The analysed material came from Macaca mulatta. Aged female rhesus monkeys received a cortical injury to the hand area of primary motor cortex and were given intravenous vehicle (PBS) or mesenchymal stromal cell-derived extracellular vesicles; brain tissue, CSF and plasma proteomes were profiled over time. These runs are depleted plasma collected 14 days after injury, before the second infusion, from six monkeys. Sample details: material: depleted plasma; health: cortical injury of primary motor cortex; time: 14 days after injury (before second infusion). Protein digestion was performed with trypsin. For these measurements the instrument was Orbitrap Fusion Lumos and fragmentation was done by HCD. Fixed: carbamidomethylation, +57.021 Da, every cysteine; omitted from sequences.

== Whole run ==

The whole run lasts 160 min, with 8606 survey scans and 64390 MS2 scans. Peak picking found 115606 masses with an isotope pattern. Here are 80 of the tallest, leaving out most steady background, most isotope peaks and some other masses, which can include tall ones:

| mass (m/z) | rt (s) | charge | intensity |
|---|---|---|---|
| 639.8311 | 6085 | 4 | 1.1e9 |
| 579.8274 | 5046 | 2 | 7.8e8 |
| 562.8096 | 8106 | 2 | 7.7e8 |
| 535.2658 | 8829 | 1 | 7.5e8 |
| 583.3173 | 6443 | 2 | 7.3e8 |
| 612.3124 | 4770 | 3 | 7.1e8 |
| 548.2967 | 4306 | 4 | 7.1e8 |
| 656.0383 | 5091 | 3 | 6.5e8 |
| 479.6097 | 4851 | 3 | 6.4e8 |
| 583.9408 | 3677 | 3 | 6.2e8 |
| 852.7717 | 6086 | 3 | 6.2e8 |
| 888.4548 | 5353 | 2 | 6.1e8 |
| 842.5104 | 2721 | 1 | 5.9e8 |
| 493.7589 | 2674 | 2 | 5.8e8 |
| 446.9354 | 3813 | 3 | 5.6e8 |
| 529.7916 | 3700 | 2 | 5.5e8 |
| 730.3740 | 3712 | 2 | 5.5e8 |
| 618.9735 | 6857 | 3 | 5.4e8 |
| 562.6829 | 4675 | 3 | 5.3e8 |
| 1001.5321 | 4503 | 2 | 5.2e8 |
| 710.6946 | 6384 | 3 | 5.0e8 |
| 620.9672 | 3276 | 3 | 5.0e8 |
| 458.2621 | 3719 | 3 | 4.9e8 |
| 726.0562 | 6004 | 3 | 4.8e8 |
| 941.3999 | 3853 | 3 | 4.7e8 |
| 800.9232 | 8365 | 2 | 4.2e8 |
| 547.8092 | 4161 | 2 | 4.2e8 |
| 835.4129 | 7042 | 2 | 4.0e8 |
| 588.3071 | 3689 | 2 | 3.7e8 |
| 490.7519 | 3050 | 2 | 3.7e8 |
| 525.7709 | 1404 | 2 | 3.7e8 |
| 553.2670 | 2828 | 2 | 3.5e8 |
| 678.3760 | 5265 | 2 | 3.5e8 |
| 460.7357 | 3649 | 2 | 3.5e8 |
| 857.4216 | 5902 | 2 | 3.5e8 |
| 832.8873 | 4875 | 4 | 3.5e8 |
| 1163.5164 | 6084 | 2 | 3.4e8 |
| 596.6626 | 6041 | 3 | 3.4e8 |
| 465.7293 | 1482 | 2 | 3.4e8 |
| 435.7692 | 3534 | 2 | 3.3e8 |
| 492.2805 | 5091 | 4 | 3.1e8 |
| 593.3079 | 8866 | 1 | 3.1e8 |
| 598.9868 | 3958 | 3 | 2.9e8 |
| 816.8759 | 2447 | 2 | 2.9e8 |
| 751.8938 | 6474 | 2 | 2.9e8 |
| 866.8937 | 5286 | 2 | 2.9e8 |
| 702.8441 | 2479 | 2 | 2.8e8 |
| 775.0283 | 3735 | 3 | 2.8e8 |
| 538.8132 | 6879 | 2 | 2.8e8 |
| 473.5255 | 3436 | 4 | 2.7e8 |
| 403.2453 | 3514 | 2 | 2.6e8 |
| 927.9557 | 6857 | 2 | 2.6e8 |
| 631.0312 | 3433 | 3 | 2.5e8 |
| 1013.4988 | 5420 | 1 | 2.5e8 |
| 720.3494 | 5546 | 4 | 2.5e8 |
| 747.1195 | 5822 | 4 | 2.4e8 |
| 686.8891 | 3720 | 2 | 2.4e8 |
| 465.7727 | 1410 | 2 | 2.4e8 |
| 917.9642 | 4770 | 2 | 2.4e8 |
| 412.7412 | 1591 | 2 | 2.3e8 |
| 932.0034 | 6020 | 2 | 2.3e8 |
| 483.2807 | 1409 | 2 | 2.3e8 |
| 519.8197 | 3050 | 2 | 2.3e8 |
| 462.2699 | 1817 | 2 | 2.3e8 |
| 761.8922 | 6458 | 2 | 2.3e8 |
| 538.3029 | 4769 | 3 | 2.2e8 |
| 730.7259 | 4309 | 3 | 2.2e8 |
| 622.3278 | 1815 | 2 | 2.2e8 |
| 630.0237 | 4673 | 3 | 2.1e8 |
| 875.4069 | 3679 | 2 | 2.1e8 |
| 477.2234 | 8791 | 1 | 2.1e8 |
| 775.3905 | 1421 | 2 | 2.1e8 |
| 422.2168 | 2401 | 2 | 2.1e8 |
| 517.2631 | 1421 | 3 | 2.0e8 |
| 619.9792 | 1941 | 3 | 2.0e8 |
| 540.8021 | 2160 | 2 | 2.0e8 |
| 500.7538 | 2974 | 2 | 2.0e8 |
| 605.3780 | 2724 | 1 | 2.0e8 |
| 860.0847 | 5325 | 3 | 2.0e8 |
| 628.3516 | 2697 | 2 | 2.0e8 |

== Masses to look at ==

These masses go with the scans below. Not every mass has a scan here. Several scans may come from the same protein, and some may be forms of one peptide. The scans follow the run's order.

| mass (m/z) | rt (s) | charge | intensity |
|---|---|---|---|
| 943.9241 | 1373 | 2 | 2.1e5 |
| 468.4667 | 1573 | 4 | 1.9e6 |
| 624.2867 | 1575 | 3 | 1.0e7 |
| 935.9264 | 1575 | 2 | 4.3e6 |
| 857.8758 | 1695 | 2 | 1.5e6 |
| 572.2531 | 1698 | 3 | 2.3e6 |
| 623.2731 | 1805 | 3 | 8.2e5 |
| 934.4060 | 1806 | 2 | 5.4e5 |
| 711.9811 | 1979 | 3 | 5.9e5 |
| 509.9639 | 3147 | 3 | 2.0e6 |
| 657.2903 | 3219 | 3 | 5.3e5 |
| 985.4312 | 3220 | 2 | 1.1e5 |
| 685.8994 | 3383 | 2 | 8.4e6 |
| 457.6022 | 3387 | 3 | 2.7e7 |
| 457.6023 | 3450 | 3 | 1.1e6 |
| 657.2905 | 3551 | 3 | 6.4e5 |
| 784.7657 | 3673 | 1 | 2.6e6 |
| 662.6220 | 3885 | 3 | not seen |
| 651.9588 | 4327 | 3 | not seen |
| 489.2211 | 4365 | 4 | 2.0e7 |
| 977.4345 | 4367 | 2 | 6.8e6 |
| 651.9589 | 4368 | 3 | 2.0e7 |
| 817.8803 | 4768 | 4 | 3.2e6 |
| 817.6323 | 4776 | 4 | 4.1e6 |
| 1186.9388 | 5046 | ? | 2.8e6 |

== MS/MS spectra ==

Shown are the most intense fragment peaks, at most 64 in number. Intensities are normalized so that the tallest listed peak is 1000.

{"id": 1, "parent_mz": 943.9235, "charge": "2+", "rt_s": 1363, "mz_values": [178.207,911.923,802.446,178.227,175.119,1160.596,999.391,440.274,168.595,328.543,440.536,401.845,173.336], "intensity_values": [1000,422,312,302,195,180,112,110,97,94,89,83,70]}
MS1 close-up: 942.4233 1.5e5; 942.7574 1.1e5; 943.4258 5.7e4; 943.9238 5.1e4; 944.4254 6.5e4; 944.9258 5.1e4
Possible sequences:
- TCQSWSSM(+15.99)TPHQHKR (60%)
Fragment matches: 175.119: y1, 440.274: y3, 802.446: y6, 911.923: parent-CH4SO^2, 1160.596: y10-CH4SO

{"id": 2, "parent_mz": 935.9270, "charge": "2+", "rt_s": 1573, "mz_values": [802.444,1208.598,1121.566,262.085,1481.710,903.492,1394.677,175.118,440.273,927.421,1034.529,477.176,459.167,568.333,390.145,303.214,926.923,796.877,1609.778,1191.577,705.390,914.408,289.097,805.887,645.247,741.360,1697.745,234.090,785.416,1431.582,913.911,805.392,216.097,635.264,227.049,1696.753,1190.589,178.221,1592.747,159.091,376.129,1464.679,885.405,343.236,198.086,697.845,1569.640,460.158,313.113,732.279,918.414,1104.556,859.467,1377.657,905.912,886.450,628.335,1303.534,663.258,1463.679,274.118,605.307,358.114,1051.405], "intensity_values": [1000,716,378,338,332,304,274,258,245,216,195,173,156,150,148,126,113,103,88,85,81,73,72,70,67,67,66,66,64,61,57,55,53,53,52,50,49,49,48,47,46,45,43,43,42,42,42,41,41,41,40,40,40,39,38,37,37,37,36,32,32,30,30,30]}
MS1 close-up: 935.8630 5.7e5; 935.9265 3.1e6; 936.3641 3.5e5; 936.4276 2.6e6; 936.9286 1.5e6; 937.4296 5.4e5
Possible sequences:
- TCQSWSSMTPHQHKR (99%)
Fragment matches: 159.091: W immonium, 175.118: y1, 198.086: internal QS-H2O, 216.097: internal QS, 234.090: a2, 262.085: b2, 274.118: internal SW, 289.097: internal CQ, 303.214: y2, 376.129: internal CQS, 390.145: b3, 440.273: y3, 459.167: b4-H2O, 477.176: b4, 568.333: y4, 628.335: internal PHQHK, 635.264: a5, 645.247: b5-H2O, 663.258: b5, 697.845: y11^2, 705.390: y5, 732.279: b6-H2O, 741.360: y12^2, 785.416: y6-NH3, 796.877: y13-NH3^2, 802.444: y6, 805.392: y13^2, 805.887: y13^2 M+1, 885.405: y14^2, 903.492: y7, 926.923: parent-H2O^2, 927.421: parent-NH3^2, 1034.529: y8, 1051.405: b9-H2O, 1121.566: y9, 1190.589: y10-H2O, 1191.577: y10-NH3, 1208.598: y10, 1303.534: b11, 1377.657: y11-NH3, 1394.677: y11, 1431.582: b12, 1464.679: y12-NH3, 1481.710: y12, 1592.747: y13-NH3, 1609.778: y13, 1696.753: b14, 1697.745: b14 M+1

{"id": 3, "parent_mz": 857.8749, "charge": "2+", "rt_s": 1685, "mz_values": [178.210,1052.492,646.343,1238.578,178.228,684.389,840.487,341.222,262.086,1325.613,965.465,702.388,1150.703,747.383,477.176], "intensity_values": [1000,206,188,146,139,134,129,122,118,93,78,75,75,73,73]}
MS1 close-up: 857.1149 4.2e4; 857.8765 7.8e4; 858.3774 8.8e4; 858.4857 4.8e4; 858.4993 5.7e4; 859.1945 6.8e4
Relative to scan 2, this peptide measures about 156.10 Da lighter. Shared peaks include scan 2's b2 and b4. Moved by the same mass: that scan's y6 to 646.343 (y5 here), y7 to 747.383 (y6 here), y9 to 965.465 (y8 here), y10 to 1052.492 (y9 here), y11 to 1238.578 (y10 here).
Possible sequences:
- TCQSWSSMTPHQHK (99%)
Fragment matches: 262.086: b2, 477.176: b4, 646.343: y5, 747.383: y6, 965.465: y8, 1052.492: y9, 1238.578: y10, 1325.613: y11

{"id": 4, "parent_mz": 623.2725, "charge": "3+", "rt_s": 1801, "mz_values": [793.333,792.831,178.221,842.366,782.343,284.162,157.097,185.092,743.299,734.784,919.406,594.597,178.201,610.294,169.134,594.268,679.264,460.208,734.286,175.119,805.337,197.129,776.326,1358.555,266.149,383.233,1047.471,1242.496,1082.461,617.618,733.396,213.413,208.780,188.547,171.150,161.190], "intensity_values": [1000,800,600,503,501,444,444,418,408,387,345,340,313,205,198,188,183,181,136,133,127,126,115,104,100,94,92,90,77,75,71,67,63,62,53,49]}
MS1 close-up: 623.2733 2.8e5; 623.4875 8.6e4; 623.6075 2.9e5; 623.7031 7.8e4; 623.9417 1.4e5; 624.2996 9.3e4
Possible sequences:
- SPVVQDCYHGDGQSYR (99%)
Fragment matches: 157.097: a2, 169.134: internal PV-CO, 175.119: y1, 185.092: b2, 197.129: internal PV, 266.149: b3-H2O, 284.162: b3, 383.233: b4, 460.208: y8^2, 594.268: y15^3, 594.597: y15^3 M+1, 610.294: y5, 679.264: y11^2, 734.286: y12-H2O^2, 734.784: y12-NH3^2, 743.299: y12^2, 782.343: y7, 792.831: y13^2, 793.333: y13^2 M+1, 842.366: y14^2, 919.406: y8, 1082.461: y9, 1242.496: y10

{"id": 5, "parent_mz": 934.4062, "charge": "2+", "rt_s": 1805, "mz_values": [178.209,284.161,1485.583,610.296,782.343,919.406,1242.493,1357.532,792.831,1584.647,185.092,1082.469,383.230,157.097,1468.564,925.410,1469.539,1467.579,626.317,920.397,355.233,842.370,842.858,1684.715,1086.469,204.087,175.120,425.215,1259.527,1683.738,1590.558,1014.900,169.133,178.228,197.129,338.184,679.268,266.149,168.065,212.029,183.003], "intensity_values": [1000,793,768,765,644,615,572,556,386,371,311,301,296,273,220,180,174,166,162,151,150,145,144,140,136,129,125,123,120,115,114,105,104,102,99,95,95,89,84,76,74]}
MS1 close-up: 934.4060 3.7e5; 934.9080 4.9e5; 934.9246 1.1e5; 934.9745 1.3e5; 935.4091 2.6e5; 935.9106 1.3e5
Same neutral mass as scan 4, at another charge and at about the same time. Shared peaks include scan 4's y5, y7, y8, y9, y10, y11^2, y13^2 and y14^2.
Possible sequences:
- SPVVQDCYHGDGQSYR (99%)
Fragment matches: 157.097: a2, 169.133: internal PV-CO, 175.120: y1, 185.092: b2, 197.129: internal PV, 266.149: b3-H2O, 284.161: b3, 338.184: y2, 355.233: a4, 383.230: b4, 425.215: y3, 610.296: y5, 626.317: b6, 679.268: y11^2, 782.343: y7, 792.831: y13^2, 842.370: y14^2, 919.406: y8, 925.410: parent-H2O^2, 1082.469: y9, 1086.469: b9, 1242.493: y10, 1357.532: y11, 1467.579: y12-H2O, 1468.564: y12-NH3, 1485.583: y12, 1584.647: y13, 1683.738: y14

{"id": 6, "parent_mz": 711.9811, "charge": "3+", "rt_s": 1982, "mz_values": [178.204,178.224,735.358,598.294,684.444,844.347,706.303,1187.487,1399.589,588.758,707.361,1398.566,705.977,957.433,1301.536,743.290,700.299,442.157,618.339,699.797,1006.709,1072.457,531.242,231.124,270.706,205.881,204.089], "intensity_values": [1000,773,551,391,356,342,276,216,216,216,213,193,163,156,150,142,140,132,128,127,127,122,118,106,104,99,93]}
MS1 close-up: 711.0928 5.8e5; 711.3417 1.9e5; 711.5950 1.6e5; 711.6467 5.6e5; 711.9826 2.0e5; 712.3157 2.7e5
Possible sequences:
- RTPENHPNDDLTMNYCR isolated at M+1 (99%)
Fragment matches: 442.157: internal PNDD, 531.242: b9^2, 588.758: b10^2, 598.294: b5, 699.797: y11^2, 700.299: y11^2 M+1, 705.977: parent-NH3^3, 707.361: a6, 735.358: b6, 743.290: y5, 844.347: y6, 957.433: y7, 1072.457: y8, 1187.487: y9, 1301.536: y10, 1398.566: y11

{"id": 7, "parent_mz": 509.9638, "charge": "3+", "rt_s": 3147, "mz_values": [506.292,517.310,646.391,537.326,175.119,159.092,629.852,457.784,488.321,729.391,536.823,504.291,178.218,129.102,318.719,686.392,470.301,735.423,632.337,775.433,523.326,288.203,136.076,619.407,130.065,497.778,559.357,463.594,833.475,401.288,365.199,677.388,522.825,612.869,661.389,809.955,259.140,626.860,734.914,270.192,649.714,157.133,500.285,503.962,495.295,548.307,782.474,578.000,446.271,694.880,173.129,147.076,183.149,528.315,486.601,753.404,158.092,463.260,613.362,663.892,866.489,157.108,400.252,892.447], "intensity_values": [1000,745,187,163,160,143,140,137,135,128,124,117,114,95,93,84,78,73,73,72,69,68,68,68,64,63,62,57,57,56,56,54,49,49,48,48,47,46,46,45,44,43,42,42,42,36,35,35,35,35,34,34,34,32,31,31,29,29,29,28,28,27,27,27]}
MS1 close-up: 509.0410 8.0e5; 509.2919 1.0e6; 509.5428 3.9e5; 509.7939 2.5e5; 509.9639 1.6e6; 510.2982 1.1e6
Possible sequences:
- RIPLRYPN(+0.98)AGLTR (99%)
Fragment matches: 136.076: Y immonium, 157.108: y1-H2O, 158.092: y1-NH3, 175.119: y1, 259.140: y2-NH3, 270.192: b2, 318.719: b5^2, 365.199: y7^2, 400.252: b6^2, 446.271: y4, 497.778: b8-NH3^2, 500.285: y5-NH3, 503.962: parent-H2O^3, 504.291: parent-NH3^3, 506.292: b8^2, 517.310: y5, 619.407: b5-NH3, 626.860: b11^2, 629.852: y11^2, 632.337: y6, 677.388: b12^2, 686.392: y12^2, 729.391: y7, 782.474: b6-NH3, 892.447: y8

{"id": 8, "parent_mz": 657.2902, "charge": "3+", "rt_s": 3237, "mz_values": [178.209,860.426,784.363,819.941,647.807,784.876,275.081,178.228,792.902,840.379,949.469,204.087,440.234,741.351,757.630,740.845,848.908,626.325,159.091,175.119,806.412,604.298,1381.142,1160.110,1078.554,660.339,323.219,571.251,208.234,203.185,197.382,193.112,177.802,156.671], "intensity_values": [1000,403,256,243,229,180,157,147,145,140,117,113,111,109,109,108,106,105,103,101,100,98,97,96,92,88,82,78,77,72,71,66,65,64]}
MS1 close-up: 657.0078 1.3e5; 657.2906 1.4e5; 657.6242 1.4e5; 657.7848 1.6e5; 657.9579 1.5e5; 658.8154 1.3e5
Possible sequences:
- NCQSWSSM(+15.99)IPHWHQR (99%)
Fragment matches: 159.091: W immonium, 175.119: y1, 275.081: b2, 440.234: y3, 604.298: y9^2, 626.325: y4, 647.807: y10^2, 740.845: y11^2, 741.351: y11^2 M+1, 784.363: y12^2, 860.426: y6

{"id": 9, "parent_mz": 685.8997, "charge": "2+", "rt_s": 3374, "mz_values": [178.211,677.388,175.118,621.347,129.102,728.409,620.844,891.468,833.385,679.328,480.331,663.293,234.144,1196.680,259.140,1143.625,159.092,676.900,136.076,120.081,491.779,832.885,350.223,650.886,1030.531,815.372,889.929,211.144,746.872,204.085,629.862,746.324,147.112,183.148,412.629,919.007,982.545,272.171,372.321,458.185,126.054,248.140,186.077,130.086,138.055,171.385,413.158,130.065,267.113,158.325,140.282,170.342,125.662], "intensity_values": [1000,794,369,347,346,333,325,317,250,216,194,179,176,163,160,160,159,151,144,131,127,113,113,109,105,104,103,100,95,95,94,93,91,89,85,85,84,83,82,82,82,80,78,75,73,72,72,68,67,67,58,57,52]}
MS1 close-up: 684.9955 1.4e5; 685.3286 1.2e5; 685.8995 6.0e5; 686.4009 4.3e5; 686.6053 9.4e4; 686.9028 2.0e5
Possible sequences:
- IPLRYPNAGLTR (90%)
Fragment matches: 136.076: Y immonium, 175.118: y1, 183.148: a2, 211.144: b2, 259.140: y2-NH3, 480.331: b4, 491.779: b9^2, 620.844: y11-NH3^2, 621.347: y11-NH3^2 M+1, 676.900: parent-H2O^2, 677.388: parent-NH3^2, 728.409: y7, 891.468: y8, 982.545: b9, 1030.531: y9-NH3, 1143.625: y10-NH3, 1196.680: b11

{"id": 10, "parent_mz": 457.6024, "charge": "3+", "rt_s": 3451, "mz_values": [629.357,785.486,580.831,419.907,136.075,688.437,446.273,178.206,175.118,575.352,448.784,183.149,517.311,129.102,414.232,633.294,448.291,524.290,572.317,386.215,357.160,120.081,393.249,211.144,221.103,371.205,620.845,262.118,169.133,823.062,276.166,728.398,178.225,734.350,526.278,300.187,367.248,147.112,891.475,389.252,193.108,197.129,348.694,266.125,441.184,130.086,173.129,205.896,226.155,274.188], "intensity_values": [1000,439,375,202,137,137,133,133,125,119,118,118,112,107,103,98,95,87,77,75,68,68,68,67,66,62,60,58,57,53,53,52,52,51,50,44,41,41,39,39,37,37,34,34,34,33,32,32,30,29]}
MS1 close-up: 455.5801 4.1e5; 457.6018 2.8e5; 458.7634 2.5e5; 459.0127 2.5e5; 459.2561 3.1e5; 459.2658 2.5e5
Same neutral mass as scan 9, in a different charge state. Shared peaks include scan 9's b2, y1, y7 and y8.
Possible sequences:
- IPLRYPNAGLTR (99%)
Fragment matches: 136.075: Y immonium, 175.118: y1, 183.149: a2, 211.144: b2, 276.166: y2, 367.248: internal PLR, 389.252: y3, 419.907: y11^3, 446.273: y4, 517.311: y5, 524.290: y9^2, 572.317: y10-NH3^2, 580.831: y10^2, 620.845: y11-NH3^2, 629.357: y11^2, 728.398: y7, 891.475: y8

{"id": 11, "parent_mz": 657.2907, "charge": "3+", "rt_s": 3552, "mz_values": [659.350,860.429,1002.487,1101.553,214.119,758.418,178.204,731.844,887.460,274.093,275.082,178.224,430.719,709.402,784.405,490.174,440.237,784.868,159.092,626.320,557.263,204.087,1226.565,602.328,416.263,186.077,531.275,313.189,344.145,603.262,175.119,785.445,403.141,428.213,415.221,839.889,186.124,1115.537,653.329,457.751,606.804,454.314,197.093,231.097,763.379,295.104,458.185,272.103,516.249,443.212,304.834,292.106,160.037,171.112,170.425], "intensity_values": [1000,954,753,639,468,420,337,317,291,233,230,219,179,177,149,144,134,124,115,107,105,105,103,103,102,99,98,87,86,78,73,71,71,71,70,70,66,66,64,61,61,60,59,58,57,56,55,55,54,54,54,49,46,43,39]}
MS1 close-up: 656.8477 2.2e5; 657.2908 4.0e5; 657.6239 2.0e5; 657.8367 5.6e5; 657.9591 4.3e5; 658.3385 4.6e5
The same precursor as scan 8, but 5 min later. Shared peaks include that scan's b2, y1, y3, y4 and y6.
Possible sequences:
- NCQSWSSM(+15.99)IPHWHQR (99%)
Fragment matches: 159.092: W immonium, 175.119: y1, 275.082: b2, 403.141: b3, 430.719: y6^2, 440.237: y3, 490.174: b4, 626.320: y4, 731.844: y11-H2O^2, 763.379: y5, 839.889: y13-NH3^2, 860.429: y6
Likely interfering peptide: VNVDEVGGEALGR [z=2] - 214.119: b2, 313.189: b3, 416.263: y4, 428.213: b4, 557.263: b5, 602.328: y6, 659.350: y7, 758.418: y8, 887.460: y9, 1002.487: y10, 1101.553: y11

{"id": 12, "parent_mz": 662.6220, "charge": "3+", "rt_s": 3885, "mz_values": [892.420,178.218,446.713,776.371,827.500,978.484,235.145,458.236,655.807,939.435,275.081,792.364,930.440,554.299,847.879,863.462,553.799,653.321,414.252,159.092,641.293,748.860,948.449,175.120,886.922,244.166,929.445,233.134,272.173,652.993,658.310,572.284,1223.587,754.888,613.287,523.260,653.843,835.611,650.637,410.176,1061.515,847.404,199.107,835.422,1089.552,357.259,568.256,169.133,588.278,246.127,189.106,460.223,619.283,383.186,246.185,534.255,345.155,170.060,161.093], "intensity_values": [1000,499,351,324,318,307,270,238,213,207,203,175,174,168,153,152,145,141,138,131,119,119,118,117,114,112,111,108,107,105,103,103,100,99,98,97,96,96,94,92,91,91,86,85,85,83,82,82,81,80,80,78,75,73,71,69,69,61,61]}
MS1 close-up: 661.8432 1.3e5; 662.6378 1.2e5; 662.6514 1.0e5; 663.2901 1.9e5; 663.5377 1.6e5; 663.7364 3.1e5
Against scan 8, the neutral mass is about 16.00 Da heavier. The peaks in common include that scan's b2 and y1. Moved by the same mass, divided by the ion's charge: scan 8's y10^2 to 655.807, y11^2 to 748.860, y12^2 to 792.364.
Possible sequences:
- NCQSWSSMIPHW(+31.99)HQR (85%)
Fragment matches: 159.092: W immonium, 175.120: y1, 275.081: b2, 446.713: y6^2, 655.807: y10^2, 658.310: y4, 748.860: y11^2, 792.364: y12^2, 847.879: y13-NH3^2, 892.420: y6, 1223.587: y9

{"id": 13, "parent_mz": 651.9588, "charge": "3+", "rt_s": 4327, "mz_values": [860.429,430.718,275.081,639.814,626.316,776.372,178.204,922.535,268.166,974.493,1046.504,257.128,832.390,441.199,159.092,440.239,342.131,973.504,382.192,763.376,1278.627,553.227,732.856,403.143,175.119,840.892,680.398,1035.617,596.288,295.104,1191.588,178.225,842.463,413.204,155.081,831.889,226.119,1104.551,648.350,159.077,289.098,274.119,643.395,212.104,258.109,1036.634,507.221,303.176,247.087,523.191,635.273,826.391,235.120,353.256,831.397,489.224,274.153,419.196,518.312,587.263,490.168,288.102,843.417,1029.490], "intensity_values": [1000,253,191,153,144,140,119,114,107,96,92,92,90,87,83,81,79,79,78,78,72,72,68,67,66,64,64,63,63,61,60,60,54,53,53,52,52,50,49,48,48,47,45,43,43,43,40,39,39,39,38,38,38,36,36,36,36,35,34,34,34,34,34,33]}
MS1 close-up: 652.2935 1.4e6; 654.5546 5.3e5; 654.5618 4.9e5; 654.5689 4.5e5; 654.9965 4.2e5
Compared with scan 8, the neutral mass is about 15.99 Da lighter. The peaks in common include that scan's b2, y1, y3, y4 and y6. Shifted by that mass, divided by the ion's charge: that scan's y9^2 to 596.288, y10^2 to 639.814, y11^2 to 732.856, y12^2 to 776.372.
Possible sequences:
- NCQSWSSMIPHWHQR (99%)
Fragment matches: 159.092: W immonium, 175.119: y1, 235.120: internal PH, 247.087: a2, 274.119: internal SW, 275.081: b2, 289.098: internal CQ, 303.176: y2, 382.192: y5^2, 403.143: b3, 419.196: internal SSMI, 430.718: y6^2, 440.239: y3, 490.168: b4, 596.288: y9^2, 626.316: y4, 639.814: y10^2, 732.856: y11^2, 763.376: y5, 776.372: y12^2, 831.397: y13-H2O^2, 831.889: y13-NH3^2, 832.390: y13-NH3^2 M+1, 843.417: y6-NH3, 860.429: y6, 973.504: y7, 1104.551: y8, 1191.588: y9, 1278.627: y10

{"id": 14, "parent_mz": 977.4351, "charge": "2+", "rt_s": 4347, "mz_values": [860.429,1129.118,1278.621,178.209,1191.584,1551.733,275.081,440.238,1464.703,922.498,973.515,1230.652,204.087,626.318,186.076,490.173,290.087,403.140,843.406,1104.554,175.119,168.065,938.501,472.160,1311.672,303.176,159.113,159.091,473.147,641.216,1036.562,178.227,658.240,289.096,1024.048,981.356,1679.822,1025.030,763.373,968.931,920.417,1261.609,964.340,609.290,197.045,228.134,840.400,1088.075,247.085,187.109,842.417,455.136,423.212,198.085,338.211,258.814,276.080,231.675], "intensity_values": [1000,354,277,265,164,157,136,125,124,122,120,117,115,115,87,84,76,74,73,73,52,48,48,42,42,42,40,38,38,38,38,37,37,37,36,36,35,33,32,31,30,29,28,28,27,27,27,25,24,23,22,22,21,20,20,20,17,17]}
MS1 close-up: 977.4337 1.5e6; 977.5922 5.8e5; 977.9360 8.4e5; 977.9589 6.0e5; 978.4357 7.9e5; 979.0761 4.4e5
The same neutral mass as scan 13, in a different charge state and at about the same time. The peaks in common include that scan's y3, y4, y5, y6, y7, y8, y9 and y10.
Possible sequences:
- NCQSWSSMIPHWHQR (99%)
Fragment matches: 159.091: W immonium, 175.119: y1, 247.085: a2, 275.081: b2, 289.096: internal CQ, 303.176: y2, 403.140: b3, 423.212: y3-NH3, 440.238: y3, 472.160: b4-H2O, 473.147: b4-NH3, 490.173: b4, 609.290: y4-NH3, 626.318: y4, 658.240: b5-H2O, 763.373: y5, 840.400: y13^2, 843.406: y6-NH3, 860.429: y6, 920.417: y14^2, 964.340: b8-NH3, 968.931: parent-NH3^2, 973.515: y7, 981.356: b8, 1104.554: y8, 1191.584: y9, 1278.621: y10, 1464.703: y11, 1551.733: y12

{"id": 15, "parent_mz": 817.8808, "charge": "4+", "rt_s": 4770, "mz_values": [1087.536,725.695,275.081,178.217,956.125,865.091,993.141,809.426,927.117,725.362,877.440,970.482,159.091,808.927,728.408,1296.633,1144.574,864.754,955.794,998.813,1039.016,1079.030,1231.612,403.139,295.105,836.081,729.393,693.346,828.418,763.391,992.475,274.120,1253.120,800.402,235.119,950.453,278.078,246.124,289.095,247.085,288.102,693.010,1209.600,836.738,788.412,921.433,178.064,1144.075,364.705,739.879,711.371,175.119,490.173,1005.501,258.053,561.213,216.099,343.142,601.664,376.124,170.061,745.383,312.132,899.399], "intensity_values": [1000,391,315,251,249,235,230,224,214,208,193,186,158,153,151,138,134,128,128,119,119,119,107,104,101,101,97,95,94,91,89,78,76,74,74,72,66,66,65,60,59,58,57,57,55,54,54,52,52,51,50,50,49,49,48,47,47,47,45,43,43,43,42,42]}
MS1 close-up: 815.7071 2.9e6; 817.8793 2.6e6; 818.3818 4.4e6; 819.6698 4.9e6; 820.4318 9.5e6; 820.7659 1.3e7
Possible sequences:
- NCQSWSSMIPHWHQRTPENYPNAGLTR isolated at M+1 (99%)
Fragment matches: 159.091: W immonium, 175.119: y1, 216.099: internal QS, 235.119: internal PH, 246.124: internal SW-CO, 247.085: a2, 258.053: b2-NH3, 274.120: internal SW, 275.081: b2, 289.095: internal CQ, 364.705: y7^2, 403.139: b3, 490.173: b4, 693.010: y17^3, 693.346: y17^3 M+1, 711.371: y7-NH3, 725.362: y18^3, 725.695: y18^3 M+1, 728.408: y7, 800.402: y14-NH3^2, 864.754: y22^3, 865.091: y22^3 M+1, 877.440: y15^2, 955.794: y24^3, 956.125: y24^3 M+1, 970.482: y16^2, 1005.501: y9, 1039.016: y17^2, 1079.030: y18-NH3^2, 1087.536: y18^2, 1144.075: y19^2, 1144.574: y19^2 M+1, 1209.600: y20^2, 1231.612: y11, 1253.120: y21^2, 1296.633: y22^2

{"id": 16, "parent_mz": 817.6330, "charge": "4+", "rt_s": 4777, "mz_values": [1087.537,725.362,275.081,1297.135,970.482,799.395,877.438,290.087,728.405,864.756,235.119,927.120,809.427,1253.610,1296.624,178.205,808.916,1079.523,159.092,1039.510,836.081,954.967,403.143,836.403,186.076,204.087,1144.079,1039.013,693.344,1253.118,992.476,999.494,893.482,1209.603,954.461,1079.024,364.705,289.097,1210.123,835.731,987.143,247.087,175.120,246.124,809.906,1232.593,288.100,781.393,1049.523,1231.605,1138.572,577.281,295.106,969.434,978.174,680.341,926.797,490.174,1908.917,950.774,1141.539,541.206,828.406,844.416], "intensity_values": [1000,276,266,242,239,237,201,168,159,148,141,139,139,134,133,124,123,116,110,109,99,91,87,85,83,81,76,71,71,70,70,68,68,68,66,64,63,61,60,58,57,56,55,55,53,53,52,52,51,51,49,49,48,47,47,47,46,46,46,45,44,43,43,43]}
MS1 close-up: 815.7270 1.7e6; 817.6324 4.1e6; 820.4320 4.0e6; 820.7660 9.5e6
Compared with scan 14, the neutral mass is about 1313.65 Da heavier. The peaks in common include that scan's b2, b3, b4 and y1.
Possible sequences:
- NCQSWSSMIPHWHQRTPENYPNAGLTR (99%)
Fragment matches: 159.092: W immonium, 175.120: y1, 235.119: internal PH, 247.087: a2, 275.081: b2, 289.097: internal CQ, 364.705: y7^2, 403.143: b3, 490.174: b4, 725.362: y18^3, 728.405: y7, 808.916: y14^2, 864.756: y22^3, 877.438: y15^2, 926.797: y23^3, 970.482: y16^2, 1039.013: y17^2, 1039.510: y17^2 M+1, 1079.024: y18-NH3^2, 1079.523: y18-NH3^2 M+1, 1087.537: y18^2, 1144.079: y19^2, 1209.603: y20^2, 1231.605: y11, 1253.118: y21^2, 1253.610: y21^2 M+1, 1296.624: y22^2, 1297.135: y22^2 M+1

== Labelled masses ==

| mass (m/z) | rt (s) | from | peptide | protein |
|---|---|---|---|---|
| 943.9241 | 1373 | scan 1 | TCQSWSSM(+15.99)TPHQHKR (uncertain) | LPA, if the peptide is right |
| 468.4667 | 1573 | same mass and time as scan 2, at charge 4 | TCQSWSSMTPHQHKR | LPA |
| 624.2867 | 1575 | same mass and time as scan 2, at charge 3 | TCQSWSSMTPHQHKR | LPA |
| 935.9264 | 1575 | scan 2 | TCQSWSSMTPHQHKR | LPA |
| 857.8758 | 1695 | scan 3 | TCQSWSSMTPHQHK | LPA |
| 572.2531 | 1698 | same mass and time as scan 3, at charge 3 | TCQSWSSMTPHQHK | LPA |
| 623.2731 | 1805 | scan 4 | SPVVQDCYHGDGQSYR | LPA |
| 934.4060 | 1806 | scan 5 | SPVVQDCYHGDGQSYR | LPA |
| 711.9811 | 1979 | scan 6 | RTPENHPNDDLTMNYCR isolated at M+1 | LPA |
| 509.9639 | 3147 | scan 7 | RIPLRYPN(+0.98)AGLTR | LPA |
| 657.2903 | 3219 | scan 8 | NCQSWSSM(+15.99)IPHWHQR | LPA |
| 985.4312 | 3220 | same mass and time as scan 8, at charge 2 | NCQSWSSM(+15.99)IPHWHQR | LPA |
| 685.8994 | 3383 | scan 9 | IPLRYPNAGLTR | LPA |
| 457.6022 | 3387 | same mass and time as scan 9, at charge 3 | IPLRYPNAGLTR | LPA |
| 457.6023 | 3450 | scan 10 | IPLRYPNAGLTR | LPA |
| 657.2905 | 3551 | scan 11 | NCQSWSSM(+15.99)IPHWHQR | LPA |
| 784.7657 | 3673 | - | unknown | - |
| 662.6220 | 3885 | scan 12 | NCQSWSSMIPHW(+31.99)HQR | LPA |
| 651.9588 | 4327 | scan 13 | NCQSWSSMIPHWHQR | LPA |
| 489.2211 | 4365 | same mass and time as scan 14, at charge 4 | NCQSWSSMIPHWHQR | LPA |
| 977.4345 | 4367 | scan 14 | NCQSWSSMIPHWHQR | LPA |
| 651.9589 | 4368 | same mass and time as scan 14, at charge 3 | NCQSWSSMIPHWHQR | LPA |
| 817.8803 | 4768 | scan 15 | NCQSWSSMIPHWHQRTPENYPNAGLTR isolated at M+1 | LPA |
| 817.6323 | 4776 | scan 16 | NCQSWSSMIPHWHQRTPENYPNAGLTR | LPA |
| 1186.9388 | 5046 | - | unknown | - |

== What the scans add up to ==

- Scans 2, 3, 4, 5, 6, 7, 8, 9, 10, 11, 12, 13, 14, 15 and 16: 8 peptides of Apolipoprotein(a) (LPA, P14417). These scans cover residues 874-886, 948-963, 974-1000 and 1088-1118 of its 1420 residues. Scan 1 may belong here too.